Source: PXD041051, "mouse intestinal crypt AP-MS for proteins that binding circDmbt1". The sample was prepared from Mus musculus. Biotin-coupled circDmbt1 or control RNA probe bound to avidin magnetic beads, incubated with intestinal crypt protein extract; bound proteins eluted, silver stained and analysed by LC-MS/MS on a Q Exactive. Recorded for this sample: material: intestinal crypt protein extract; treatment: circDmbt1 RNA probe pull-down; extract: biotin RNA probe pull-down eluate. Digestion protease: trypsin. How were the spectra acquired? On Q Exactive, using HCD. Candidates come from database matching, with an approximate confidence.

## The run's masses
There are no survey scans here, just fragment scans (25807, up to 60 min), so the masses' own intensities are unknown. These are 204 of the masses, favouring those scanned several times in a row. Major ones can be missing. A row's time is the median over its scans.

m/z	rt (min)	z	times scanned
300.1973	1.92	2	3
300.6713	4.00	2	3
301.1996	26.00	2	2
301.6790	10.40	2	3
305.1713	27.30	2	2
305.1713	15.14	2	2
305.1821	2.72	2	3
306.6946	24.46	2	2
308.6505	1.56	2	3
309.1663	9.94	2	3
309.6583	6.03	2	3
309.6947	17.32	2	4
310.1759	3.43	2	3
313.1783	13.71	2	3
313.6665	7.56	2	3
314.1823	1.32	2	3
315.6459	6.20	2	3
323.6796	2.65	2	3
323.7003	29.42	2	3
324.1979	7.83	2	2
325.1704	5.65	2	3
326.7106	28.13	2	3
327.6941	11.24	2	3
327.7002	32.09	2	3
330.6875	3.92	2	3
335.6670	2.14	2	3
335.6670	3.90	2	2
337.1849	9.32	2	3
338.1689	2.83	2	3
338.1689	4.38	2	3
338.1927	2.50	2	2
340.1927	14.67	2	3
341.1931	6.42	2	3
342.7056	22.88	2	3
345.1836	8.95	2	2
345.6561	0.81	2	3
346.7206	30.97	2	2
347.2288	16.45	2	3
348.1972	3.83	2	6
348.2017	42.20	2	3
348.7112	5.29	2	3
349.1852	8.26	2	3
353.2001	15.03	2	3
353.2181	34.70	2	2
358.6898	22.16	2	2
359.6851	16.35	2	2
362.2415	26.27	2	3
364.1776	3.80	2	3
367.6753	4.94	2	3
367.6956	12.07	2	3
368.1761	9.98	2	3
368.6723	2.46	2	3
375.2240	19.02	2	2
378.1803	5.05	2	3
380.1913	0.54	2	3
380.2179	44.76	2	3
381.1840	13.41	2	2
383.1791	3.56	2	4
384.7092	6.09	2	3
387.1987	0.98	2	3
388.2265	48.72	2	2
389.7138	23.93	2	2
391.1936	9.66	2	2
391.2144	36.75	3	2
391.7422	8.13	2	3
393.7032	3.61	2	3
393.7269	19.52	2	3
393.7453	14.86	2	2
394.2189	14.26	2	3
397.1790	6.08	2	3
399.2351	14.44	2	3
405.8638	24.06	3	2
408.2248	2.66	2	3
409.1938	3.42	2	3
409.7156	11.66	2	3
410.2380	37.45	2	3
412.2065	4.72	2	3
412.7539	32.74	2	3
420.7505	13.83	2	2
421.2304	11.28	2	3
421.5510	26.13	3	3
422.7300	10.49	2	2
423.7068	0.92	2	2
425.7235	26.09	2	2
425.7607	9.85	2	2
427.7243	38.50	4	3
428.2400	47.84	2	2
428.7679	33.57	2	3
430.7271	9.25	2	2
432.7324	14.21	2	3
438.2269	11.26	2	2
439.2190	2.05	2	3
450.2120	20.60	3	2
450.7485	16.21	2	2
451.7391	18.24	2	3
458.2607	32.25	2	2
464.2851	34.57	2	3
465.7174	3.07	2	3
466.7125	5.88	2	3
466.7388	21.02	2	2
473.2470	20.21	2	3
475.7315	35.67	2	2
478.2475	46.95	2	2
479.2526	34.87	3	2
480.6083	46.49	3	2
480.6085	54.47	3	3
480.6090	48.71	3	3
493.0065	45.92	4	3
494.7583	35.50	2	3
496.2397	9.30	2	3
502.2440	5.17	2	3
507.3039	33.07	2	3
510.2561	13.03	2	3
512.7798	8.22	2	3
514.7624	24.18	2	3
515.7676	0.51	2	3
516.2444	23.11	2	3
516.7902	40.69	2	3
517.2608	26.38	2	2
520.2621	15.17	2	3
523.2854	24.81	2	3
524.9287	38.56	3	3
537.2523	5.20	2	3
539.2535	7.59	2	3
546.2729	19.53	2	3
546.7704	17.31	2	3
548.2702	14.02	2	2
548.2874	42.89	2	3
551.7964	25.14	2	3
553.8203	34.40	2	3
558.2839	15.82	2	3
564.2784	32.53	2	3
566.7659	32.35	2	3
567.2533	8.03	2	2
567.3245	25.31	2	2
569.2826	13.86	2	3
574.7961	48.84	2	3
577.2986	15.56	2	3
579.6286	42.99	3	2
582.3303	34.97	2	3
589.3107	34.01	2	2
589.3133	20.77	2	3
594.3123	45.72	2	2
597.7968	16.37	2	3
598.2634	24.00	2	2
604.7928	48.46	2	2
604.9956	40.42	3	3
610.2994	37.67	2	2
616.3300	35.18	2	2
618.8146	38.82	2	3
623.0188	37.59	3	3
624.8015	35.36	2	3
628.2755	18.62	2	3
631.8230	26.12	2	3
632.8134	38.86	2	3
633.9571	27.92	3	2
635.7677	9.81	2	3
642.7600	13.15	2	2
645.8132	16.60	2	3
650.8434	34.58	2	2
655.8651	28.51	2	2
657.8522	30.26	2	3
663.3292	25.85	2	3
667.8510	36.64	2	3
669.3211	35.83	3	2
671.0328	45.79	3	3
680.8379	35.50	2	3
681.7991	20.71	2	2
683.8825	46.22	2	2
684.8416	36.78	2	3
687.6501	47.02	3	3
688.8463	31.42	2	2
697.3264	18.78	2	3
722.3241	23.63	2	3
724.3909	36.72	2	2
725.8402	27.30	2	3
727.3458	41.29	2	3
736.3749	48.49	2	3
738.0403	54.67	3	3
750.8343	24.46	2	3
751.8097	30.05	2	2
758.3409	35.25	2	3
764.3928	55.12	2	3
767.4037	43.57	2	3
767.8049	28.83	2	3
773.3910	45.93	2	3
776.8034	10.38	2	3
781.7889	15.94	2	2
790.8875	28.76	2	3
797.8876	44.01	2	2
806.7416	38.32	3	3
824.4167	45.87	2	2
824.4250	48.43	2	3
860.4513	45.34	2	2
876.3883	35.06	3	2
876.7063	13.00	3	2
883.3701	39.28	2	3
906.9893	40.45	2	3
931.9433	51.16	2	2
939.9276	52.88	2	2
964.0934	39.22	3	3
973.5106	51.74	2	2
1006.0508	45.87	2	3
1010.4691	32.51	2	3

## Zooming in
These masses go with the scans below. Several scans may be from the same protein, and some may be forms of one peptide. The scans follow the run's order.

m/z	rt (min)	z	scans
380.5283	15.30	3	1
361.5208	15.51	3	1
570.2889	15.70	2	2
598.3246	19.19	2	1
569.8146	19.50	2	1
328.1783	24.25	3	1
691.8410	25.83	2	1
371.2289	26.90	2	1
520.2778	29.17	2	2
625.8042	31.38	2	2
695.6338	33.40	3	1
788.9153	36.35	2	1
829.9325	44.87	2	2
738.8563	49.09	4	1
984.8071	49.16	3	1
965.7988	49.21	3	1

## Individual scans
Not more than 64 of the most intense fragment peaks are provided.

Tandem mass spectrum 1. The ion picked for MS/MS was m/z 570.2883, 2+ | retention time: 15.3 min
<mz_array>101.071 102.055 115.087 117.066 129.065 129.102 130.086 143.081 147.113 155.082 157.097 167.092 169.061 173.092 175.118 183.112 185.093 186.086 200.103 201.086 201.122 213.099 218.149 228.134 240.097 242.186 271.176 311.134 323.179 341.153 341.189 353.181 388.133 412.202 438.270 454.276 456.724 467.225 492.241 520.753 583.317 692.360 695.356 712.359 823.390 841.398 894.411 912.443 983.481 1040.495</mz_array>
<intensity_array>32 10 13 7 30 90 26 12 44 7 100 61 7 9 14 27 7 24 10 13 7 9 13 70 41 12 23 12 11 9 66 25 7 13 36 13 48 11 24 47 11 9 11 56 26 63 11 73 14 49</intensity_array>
Annotation:
internal-GA-28	101.071
imm E	102.055
internal-AA-28	115.087
internal-GA	129.065
a2	129.102
y1-17	130.086
internal-AA	143.081
y1	147.113
b2	157.097
internal-AE-28	173.092
internal-GAA	200.103
internal-AE	201.086
b3	228.134
y2-18	323.179
y2	341.189
internal-EEE	388.133
y6-18^2	412.202
y3	454.276
y7^2	456.724
y8^2	492.241
y9^2	520.753
y4	583.317
y5	712.359
y6-18	823.390
y6	841.398
y7	912.443
y8	983.481
y9	1040.495
Candidate peptides:
1. VGAAEEELH[+57.0215]K (confidence 90%)
Protein: Ribosome-binding protein 1 (Rrbp1, Q99PL5)

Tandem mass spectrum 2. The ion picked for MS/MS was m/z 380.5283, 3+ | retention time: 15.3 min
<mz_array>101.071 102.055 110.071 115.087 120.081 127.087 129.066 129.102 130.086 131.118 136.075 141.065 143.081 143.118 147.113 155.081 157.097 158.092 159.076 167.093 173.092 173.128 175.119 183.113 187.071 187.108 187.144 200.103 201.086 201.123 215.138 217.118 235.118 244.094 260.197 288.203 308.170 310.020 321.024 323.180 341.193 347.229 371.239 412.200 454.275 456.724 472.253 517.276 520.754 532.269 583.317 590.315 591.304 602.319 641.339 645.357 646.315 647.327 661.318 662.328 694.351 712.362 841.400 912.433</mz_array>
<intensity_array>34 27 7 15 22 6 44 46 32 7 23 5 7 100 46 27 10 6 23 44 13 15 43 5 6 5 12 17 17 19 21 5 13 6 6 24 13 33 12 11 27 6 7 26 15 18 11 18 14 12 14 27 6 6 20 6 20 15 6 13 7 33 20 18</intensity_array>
The same neutral mass as scan 1, in a different charge state and at about the same time. Shared peaks include scan 1's y2, y3, y4, y5, y6, y7, y7^2 and y9^2.
Annotation:
imm E	102.055
imm H	110.071
a2	129.102
y1-17	130.086
y1	147.113
b2	157.097
internal-GAA	200.103
y2-18	323.180
y2	341.193
y6-18^2	412.200
y3	454.275
y7^2	456.724
y9^2	520.754
y4	583.317
y5-18	694.351
y5	712.362
y6	841.400
y7	912.433
Candidate peptides:
1. VGAAEEELH[+57.0215]K (confidence 90%)
Protein: Ribosome-binding protein 1 (Rrbp1, Q99PL5)

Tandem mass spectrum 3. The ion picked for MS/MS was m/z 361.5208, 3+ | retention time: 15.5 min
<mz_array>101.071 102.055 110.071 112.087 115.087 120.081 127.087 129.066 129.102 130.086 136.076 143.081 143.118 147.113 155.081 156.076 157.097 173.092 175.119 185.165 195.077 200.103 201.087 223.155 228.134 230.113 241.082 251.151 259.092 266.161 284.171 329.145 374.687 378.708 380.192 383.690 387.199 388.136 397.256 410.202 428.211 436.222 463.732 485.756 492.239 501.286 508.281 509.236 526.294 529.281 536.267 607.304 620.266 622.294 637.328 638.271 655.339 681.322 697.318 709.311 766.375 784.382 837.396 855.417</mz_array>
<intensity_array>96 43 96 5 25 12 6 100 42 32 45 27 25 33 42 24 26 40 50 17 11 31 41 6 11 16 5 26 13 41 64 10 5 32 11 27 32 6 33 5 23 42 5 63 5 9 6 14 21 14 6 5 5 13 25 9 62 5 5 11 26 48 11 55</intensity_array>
Against scan 1, the neutral mass is about 57.02 Da lighter. Recurring here: that scan's b2, b3 and y1. Moved by the same mass: that scan's y2 to 284.171, y3 to 397.256, y4 to 526.294, y5 to 655.339, y6 to 784.382.
Annotation:
imm E	102.055
imm H	110.071
a2	129.102
y1-17	130.086
y1	147.113
b2	157.097
internal-GAA	200.103
b3	228.134
y2-18	266.161
y2	284.171
internal-GAAE	329.145
internal-ELH	380.192
y6-18^2	383.690
internal-EEE	388.136
y3	397.256
b5-18	410.202
b5	428.211
y8^2	463.732
y9^2	492.239
internal-EELH	509.236
y4	526.294
y5-18	637.328
y5	655.339
y6-18	766.375
y6	784.382
y7	855.417
Candidate peptides:
1. VGAAEEELHK (confidence 99%)
Protein: Ribosome-binding protein 1 (Rrbp1, Q99PL5)

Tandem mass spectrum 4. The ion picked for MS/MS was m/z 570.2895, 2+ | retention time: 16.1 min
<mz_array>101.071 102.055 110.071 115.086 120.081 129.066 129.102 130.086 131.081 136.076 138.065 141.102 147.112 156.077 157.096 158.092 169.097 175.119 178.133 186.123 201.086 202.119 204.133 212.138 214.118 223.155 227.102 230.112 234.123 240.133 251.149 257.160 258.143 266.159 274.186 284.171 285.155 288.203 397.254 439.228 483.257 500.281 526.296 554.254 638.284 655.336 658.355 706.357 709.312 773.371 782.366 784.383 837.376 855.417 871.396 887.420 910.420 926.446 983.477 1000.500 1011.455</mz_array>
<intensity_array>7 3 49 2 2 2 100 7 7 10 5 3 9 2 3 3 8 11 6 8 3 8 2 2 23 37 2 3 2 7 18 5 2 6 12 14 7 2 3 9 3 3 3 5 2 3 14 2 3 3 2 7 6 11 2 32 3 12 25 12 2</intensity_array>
Against scan 3, the neutral mass is about 57.02 Da heavier. Shared peaks include scan 3's y1, y2, y3, y4, y5, y6 and y7. Shifted by that mass: that scan's b2 to 214.118, b3 to 285.155.
Annotation:
internal-GA-28	101.071
imm E	102.055
imm H	110.071
internal-GA	129.066
a1	129.102
y1-17	130.086
y1	147.112
b1	157.096
a2	186.123
internal-AE	201.086
b2	214.118
internal-LH-28	223.155
internal-LH	251.149
a3	257.160
y2-18	266.159
y2	284.171
b3	285.155
y3	397.254
y4	526.296
y5	655.336
y6	784.383
y7	855.417
y8	926.446
y9	983.477
Candidate peptides:
1. [+57.0215]-VGAAEEELHK (confidence 85%)
Protein: Ribosome-binding protein 1 (Rrbp1, Q99PL5)

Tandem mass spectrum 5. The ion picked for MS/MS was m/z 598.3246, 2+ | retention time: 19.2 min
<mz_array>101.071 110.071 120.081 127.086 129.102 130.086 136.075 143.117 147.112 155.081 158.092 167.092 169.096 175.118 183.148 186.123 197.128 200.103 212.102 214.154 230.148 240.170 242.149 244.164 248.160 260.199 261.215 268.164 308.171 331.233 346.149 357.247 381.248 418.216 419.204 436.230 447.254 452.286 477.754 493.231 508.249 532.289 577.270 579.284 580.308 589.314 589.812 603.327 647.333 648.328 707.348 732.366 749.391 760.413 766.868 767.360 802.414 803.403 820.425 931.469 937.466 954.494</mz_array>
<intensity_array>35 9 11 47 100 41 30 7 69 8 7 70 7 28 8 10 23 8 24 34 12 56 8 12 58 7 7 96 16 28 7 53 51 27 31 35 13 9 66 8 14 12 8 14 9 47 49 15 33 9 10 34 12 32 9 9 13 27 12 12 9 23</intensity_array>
Annotation:
a1	101.071
imm H	110.071
y1-18	129.102
y1-17	130.086
y1	147.112
internal-AQ	200.103
a2	214.154
y2-18	230.148
b2	242.149
y2	248.160
internal-LH[+57.0215]	308.171
b3-18	418.216
b3-17	419.204
b3	436.230
y4	447.254
y8^2	477.754
internal-H[+57.0215]LAE	508.249
b4-17	532.289
parent-18^2	589.314
parent-17^2	589.812
b5-17	603.327
y6	647.333
b6-17	732.366
b6	749.391
y7	760.413
b7-18	802.414
b7-17	803.403
b7	820.425
b8-17	931.469
y8-17	937.466
y8	954.494
Candidate peptides:
1. QLH[+57.0215]LAEAQTK (confidence 90%)
Protein: Ribosome-binding protein 1 (Rrbp1, Q99PL5)

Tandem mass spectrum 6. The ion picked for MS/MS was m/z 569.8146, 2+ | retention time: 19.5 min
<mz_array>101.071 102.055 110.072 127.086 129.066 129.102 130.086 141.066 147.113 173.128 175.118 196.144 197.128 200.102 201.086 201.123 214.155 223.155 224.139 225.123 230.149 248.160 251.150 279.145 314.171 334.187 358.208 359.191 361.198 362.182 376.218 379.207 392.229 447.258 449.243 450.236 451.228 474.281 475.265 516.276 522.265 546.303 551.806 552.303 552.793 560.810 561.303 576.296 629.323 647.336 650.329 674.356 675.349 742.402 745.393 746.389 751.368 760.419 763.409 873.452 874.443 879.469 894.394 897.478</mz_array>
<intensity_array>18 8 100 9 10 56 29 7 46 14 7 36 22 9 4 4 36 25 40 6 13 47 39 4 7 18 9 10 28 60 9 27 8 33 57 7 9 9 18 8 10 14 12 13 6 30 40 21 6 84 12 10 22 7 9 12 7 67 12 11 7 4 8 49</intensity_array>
Against scan 5, this peptide measures about 57.02 Da lighter. The peaks in common include scan 5's y1, y2, y4, y6 and y7. Moved by the same mass, divided by the ion's charge: scan 5's b3 to 379.207, b7 to 763.409, y8 to 897.478, y8^2 to 449.243.
Annotation:
a1	101.071
imm E	102.055
imm H	110.072
y1-18	129.102
y1-17	130.086
y1	147.113
internal-AQ	200.102
internal-AE	201.086
a2	214.155
internal-LH-28	223.155
b2-18	224.139
b2-17	225.123
y2-18	230.149
y2	248.160
internal-LH	251.150
internal-LAE	314.171
y3-18	358.208
y3-17	359.191
b3-18	361.198
b3-17	362.182
y3	376.218
b3	379.207
y4	447.258
y8^2	449.243
internal-HLAE	451.228
b4-18	474.281
b4-17	475.265
b5-17	546.303
parent-18^2	560.810
parent-17^2	561.303
y5	576.296
y6-18	629.323
y6	647.336
b6-18	674.356
b6-17	675.349
y7-18	742.402
b7-18	745.393
b7-17	746.389
y7	760.419
b7	763.409
b8-18	873.452
b8-17	874.443
y8-18	879.469
y8	897.478
Candidate peptides:
1. QLHLAEAQTK (confidence 99%)
Protein: Ribosome-binding protein 1 (Rrbp1, Q99PL5)

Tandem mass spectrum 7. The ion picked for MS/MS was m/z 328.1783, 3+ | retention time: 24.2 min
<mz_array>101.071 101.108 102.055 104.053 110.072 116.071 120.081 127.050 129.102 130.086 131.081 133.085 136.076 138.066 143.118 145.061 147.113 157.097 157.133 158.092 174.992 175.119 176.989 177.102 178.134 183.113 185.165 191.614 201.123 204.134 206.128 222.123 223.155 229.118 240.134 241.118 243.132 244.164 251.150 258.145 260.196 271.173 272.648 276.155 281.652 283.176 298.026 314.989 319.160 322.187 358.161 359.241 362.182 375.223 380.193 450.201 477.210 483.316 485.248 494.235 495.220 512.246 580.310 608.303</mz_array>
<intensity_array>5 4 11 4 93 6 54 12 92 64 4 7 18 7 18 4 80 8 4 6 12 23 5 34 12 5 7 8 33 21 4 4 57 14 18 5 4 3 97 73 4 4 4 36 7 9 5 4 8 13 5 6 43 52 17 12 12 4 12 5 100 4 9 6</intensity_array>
Annotation:
imm K	101.108
imm E	102.055
imm H	110.072
y1-18	129.102
y1-17	130.086
y1	147.113
internal-DI-28	201.123
a2	223.155
internal-DI	229.118
internal-LE	243.132
b2	251.150
y2-18	258.145
y2	276.155
internal-LED	358.161
b3-18	362.182
y3	375.223
b3	380.193
b4-18	477.210
b4	495.220
a5	580.310
b5	608.303
Candidate peptides:
1. HLEDIVEK (confidence 99%)
Protein: Ribosome-binding protein 1 (Rrbp1, Q99PL5)

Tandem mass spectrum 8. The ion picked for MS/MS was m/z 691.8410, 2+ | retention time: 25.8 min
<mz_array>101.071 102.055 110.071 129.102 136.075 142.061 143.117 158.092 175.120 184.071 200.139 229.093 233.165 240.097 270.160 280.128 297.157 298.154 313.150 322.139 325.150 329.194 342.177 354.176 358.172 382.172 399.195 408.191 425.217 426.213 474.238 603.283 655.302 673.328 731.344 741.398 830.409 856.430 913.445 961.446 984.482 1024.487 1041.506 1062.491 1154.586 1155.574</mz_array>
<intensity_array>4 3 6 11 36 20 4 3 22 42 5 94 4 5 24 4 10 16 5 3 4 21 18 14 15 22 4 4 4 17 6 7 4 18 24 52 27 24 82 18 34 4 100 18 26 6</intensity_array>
Annotation:
imm Q	101.071
y1-17	158.092
y1	175.120
b3	229.093
y3	329.194
b4	342.177
b5	399.195
y9	856.430
y10	984.482
y11-17	1024.487
y11	1041.506
y12	1154.586
Candidate peptides:
1. [+57.0215]-GGGLGQGVQGDAGPR (confidence 30%)
Protein: WW domain-containing protein (Yap1, Q3U046), if the peptide is right

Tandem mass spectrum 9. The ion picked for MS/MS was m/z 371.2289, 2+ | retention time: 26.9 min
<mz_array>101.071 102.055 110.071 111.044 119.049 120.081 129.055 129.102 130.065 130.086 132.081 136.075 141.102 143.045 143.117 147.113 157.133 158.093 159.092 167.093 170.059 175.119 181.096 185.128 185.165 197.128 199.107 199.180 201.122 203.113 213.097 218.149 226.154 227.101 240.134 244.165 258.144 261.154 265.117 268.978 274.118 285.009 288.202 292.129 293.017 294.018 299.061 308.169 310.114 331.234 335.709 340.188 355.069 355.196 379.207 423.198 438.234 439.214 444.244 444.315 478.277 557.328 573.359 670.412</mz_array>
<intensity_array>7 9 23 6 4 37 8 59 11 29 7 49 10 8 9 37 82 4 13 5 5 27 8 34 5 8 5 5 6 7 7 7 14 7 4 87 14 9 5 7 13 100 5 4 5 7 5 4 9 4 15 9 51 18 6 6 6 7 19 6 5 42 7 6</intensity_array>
Annotation:
imm E	102.055
y1-18	129.102
y1-17	130.086
y1	147.113
a2	157.133
b2	185.128
y2-18	226.154
y2	244.165
y6^2	335.709
y3-18	355.196
y4	444.244
y5	557.328
y6	670.412
Candidate peptides:
1. ALLAEPK (confidence 95%)
Protein: RNA-binding protein 45 (Rbm45, Q8BHN5)

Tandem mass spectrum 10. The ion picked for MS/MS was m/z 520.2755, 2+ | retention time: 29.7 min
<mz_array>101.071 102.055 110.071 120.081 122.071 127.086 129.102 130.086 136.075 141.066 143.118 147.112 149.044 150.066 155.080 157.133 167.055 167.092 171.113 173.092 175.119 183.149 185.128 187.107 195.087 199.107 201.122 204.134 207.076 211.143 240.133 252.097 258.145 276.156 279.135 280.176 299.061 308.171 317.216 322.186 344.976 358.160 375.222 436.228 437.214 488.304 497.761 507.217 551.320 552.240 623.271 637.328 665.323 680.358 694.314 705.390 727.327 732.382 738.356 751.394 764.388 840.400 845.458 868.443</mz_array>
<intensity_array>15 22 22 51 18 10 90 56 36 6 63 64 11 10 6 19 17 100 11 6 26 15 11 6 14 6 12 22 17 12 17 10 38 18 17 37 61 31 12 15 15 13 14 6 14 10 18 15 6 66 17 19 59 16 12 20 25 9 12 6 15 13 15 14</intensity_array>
Against scan 7, this peptide measures about 57.02 Da heavier. Shared peaks include that scan's y1, y2 and y3. Shifted by that mass: that scan's b2 to 308.171, b3 to 437.214, b4 to 552.240, b5 to 665.323.
Annotation:
imm E	102.055
imm H	110.071
y1-18	129.102
y1-17	130.086
y1	147.112
a1	167.092
b1	195.087
y2-18	258.145
y2	276.156
a2	280.176
b2	308.171
internal-LED	358.160
y3	375.222
b3	437.214
y4	488.304
b4	552.240
a5	637.328
b5	665.323
y6	732.382
b6	764.388
y7	845.458
Candidate peptides:
1. [+57.0215]-HLEDIVEK (confidence 55%)
2. H[+57.0215]LEDIVEK (confidence 35%)
Protein: Ribosome-binding protein 1 (Rrbp1, Q99PL5)

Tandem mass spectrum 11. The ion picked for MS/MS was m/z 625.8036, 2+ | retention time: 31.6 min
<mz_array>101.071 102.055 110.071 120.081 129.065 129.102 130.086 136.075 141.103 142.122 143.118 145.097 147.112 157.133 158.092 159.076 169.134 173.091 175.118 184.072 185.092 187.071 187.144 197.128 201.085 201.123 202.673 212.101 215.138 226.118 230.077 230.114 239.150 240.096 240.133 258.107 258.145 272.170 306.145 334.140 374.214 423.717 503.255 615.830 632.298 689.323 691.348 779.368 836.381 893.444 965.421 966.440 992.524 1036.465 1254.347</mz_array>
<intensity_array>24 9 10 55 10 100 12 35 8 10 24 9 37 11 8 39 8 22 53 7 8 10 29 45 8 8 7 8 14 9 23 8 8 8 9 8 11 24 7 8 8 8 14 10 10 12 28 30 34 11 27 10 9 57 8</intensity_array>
Annotation:
imm Q	101.071
imm E	102.055
imm F	120.081
y1-17	158.092
y1	175.118
a2	187.144
b2-18	197.128
b2	215.138
y3	374.214
y4	503.255
y5	632.298
y6	779.368
y7	965.421
y8	1036.465
Candidate peptides:
1. LTAE[+57.0215]FEEAQR (confidence 60%)
2. LTAEFE[+57.0215]EAQR (confidence 15%)
Protein: Ribosome-binding protein 1 (Rrbp1, Q99PL5), if the peptide is right

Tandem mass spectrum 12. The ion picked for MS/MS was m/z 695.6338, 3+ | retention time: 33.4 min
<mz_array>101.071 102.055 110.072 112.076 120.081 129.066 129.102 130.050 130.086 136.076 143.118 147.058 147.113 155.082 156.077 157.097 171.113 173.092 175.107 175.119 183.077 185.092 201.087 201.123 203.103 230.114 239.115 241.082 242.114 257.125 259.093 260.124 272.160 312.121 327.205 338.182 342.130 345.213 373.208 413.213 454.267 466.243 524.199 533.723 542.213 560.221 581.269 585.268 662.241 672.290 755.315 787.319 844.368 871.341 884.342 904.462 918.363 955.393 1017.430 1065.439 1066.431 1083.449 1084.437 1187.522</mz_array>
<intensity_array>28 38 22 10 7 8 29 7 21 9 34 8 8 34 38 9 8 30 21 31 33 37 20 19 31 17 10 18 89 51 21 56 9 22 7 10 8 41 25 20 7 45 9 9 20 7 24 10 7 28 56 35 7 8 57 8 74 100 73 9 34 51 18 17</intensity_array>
Annotation:
imm Q	101.071
a1	102.055
imm Y	136.076
a2	173.092
y1	175.119
b2-18	183.077
b2	201.087
b3-18	312.121
y2	338.182
y3	466.243
y8-17^2	533.723
b5-18	542.213
b5	560.221
y4	581.269
y5	755.315
b8-18	871.341
y7	955.393
y8-18	1065.439
y8-17	1066.431
y8	1083.449
Candidate peptides:
1. EAEETQNSLQAEC[+71.0371]DQYR (confidence 90%)
Protein: Ribosome-binding protein 1 (Rrbp1, Q99PL5)

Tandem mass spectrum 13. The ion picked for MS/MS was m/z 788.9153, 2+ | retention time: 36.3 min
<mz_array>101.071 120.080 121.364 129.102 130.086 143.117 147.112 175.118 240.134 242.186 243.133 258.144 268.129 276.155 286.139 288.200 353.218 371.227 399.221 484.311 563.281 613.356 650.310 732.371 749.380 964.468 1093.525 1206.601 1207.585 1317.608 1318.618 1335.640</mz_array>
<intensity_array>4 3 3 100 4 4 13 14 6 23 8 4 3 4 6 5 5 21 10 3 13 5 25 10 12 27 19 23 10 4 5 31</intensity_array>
Annotation:
imm Q	101.071
y1-18	129.102
y1-17	130.086
y1	147.112
b2	242.186
internal-EL	243.133
y2-18	258.144
y2	276.155
b3-18	353.218
b3	371.227
b4	484.311
y4	563.281
b5	613.356
y5	650.310
y12^2	732.371
y6	749.380
y8	964.468
y9	1093.525
y10	1206.601
y11-17	1318.618
y11	1335.640
Candidate peptides:
1. LKELESQVSC[+71.0371]LEK (confidence 75%)
Protein: Ribosome-binding protein 1 (Rrbp1, Q99PL5), if the peptide is right

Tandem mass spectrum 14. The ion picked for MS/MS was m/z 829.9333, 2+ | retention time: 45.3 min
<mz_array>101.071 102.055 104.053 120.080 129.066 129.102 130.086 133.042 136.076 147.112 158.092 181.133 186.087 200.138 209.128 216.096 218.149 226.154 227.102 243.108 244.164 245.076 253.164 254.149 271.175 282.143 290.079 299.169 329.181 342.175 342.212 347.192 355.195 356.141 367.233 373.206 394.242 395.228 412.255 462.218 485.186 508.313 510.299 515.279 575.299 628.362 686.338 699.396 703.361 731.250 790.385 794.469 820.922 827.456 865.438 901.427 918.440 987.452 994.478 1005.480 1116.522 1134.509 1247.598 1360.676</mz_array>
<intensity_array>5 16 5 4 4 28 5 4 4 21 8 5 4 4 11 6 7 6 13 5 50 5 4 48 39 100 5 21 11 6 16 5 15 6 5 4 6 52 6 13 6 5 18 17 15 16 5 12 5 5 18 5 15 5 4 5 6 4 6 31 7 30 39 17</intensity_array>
Annotation:
imm Q	101.071
imm E	102.055
y1-18	129.102
y1-17	130.086
y1	147.112
a1	158.092
b1	186.087
y2-18	200.138
internal-SQ	216.096
y2	218.149
internal-DE	245.076
a2	271.175
b2-17	282.143
b2	299.169
y3-18	329.181
y3	347.192
b3-18	394.242
b3-17	395.228
b3	412.255
y4	462.218
b4-17	508.313
y5	575.299
y6-17	686.338
y6	703.361
y7	790.385
parent-18^2	820.922
y8-17	901.427
y8	918.440
y9-18	987.452
y9	1005.480
y10-18	1116.522
y10	1134.509
y11	1247.598
y12	1360.676
Candidate peptides:
1. [+57.0215]-QLLLESQSQLDEAK (confidence 60%)
Protein: Ribosome-binding protein 1 (Rrbp1, Q99PL5), if the peptide is right

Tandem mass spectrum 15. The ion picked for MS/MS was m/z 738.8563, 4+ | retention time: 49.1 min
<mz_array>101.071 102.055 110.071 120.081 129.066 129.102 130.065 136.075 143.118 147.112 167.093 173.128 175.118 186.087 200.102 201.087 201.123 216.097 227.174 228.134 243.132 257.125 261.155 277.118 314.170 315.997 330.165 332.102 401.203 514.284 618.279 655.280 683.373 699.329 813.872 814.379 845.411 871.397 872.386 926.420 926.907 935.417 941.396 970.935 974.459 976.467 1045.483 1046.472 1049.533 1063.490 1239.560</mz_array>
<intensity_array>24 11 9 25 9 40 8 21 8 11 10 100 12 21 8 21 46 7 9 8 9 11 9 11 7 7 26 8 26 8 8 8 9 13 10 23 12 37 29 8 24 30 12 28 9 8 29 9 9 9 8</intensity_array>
Annotation:
imm Q	101.071
imm E	102.055
imm H	110.071
internal-AG	129.066
a2	173.128
y1	175.118
internal-GQ	186.087
internal-QA	200.102
internal-EA	201.087
b2	201.123
internal-LL	227.174
internal-IE	243.132
internal-QQ	257.125
internal-IEA	314.170
b3	330.165
b4	401.203
b5	514.284
y11-17^2	655.280
y12^2	699.329
y14^2	813.872
y7	845.411
y15^2	871.397
y16-18^2	926.420
y16-17^2	926.907
y16^2	935.417
y17^2	970.935
y8	974.459
y9	1045.483
y19^2	1063.490
y10	1239.560
Candidate peptides:
1. SIEALLEAGQAQDTQASH[+57.0215]AEANQQQTR (confidence 75%)
Protein: Ribosome-binding protein 1 (Rrbp1, Q99PL5), if the peptide is right

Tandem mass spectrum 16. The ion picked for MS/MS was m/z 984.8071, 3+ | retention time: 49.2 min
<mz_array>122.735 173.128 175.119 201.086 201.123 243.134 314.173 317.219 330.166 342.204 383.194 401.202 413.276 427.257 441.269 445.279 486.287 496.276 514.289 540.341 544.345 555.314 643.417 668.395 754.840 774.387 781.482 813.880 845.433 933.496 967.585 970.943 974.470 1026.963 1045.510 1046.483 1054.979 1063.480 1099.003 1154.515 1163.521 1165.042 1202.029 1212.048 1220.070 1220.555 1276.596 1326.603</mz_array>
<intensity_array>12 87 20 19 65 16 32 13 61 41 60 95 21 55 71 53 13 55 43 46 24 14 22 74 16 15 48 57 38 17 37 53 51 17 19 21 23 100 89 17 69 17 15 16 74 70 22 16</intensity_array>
Annotation:
a2	173.128
y1	175.119
internal-EA	201.086
b2	201.123
internal-IE	243.134
internal-IEA	314.173
b3	330.166
b4-18	383.194
b4	401.202
internal-IEAL	427.257
b5-18	496.276
b5	514.289
y13-17^2	754.840
y6	774.387
y14^2	813.880
y7	845.433
y17^2	970.943
y8	974.470
y9	1045.510
y19-17^2	1054.979
y19^2	1063.480
y20^2	1099.003
y21-18^2	1154.515
y21^2	1163.521
y22^2	1220.070
y23^2	1276.596
y11	1326.603
Candidate peptides:
1. SIEALLEAGQAQDTQASH[+57.0215]AEANQQQTR (confidence 70%)
Protein: Ribosome-binding protein 1 (Rrbp1, Q99PL5), if the peptide is right

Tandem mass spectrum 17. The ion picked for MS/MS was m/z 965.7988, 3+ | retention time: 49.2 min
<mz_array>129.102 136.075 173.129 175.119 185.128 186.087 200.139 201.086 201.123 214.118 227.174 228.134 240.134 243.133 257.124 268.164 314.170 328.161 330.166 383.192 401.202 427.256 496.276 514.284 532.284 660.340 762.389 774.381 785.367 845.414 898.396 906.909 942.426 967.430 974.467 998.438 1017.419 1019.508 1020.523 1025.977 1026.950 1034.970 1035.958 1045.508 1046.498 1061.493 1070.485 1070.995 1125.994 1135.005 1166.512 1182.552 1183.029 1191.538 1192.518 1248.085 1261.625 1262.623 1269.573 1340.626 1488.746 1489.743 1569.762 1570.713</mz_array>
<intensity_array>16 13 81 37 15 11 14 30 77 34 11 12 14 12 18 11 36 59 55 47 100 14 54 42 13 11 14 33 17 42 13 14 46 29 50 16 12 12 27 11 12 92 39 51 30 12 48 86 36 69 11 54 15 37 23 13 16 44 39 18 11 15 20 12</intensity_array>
Annotation:
a2	173.129
y1	175.119
internal-AL	185.128
internal-GQ	186.087
internal-EA	201.086
b2	201.123
internal-LL	227.174
internal-IE	243.133
internal-QQ	257.124
internal-IEA	314.170
internal-QAQ	328.161
b3	330.166
b4-18	383.192
b4	401.202
internal-IEAL	427.256
b5-18	496.276
b5	514.284
y4	532.284
y5	660.340
y6	774.381
y14^2	785.367
y7	845.414
y16-17^2	898.396
y16^2	906.909
y17^2	942.426
y8	974.467
b20^2	1025.977
y19^2	1034.970
y9	1045.508
b21^2	1061.493
y20^2	1070.485
y20^2 isotope	1070.995
y21-18^2	1125.994
y21^2	1135.005
y10	1182.552
y22-17^2	1183.029
y22^2	1191.538
y23^2	1248.085
y11	1269.573
y12	1340.626
Candidate peptides:
1. SIEALLEAGQAQDTQASHAEANQQQTR (confidence 99%)
Protein: Ribosome-binding protein 1 (Rrbp1, Q99PL5)

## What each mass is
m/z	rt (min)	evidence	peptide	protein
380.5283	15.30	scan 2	VGAAEEELH[+57.0215]K	Rrbp1
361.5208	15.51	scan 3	VGAAEEELHK	Rrbp1
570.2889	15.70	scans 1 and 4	VGAAEEELH[+57.0215]K	Rrbp1
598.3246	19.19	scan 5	QLH[+57.0215]LAEAQTK	Rrbp1
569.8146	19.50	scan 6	QLHLAEAQTK	Rrbp1
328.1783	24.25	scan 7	HLEDIVEK	Rrbp1
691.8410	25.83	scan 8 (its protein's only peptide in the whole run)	[+57.0215]-GGGLGQGVQGDAGPR (only a guess)	Yap1, if the peptide is right (rests on one peptide)
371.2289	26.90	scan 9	ALLAEPK	Rbm45
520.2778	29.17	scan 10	[+57.0215]-HLEDIVEK (site uncertain)	Rrbp1
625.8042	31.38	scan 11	LTAE[+57.0215]FEEAQR (uncertain)	Rrbp1, if the peptide is right
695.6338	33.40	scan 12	EAEETQNSLQAEC[+71.0371]DQYR	Rrbp1
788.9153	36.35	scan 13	LKELESQVSC[+71.0371]LEK (uncertain)	Rrbp1, if the peptide is right
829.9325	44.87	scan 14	[+57.0215]-QLLLESQSQLDEAK (uncertain)	Rrbp1, if the peptide is right
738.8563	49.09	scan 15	SIEALLEAGQAQDTQASH[+57.0215]AEANQQQTR (uncertain)	Rrbp1, if the peptide is right
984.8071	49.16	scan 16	SIEALLEAGQAQDTQASH[+57.0215]AEANQQQTR (uncertain)	Rrbp1, if the peptide is right
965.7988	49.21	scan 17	SIEALLEAGQAQDTQASHAEANQQQTR	Rrbp1

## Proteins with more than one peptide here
- Scans 1, 2, 3, 4, 5, 6, 7, 10, 12 and 17: 5 peptides of Ribosome-binding protein 1 (Rrbp1, Q99PL5). These scans cover residues 1162-1188, 1255-1264, 1315-1331, 1359-1368 and 1375-1382 of its 1605 residues. Scans 11, 13, 14, 15 and 16 may belong here too.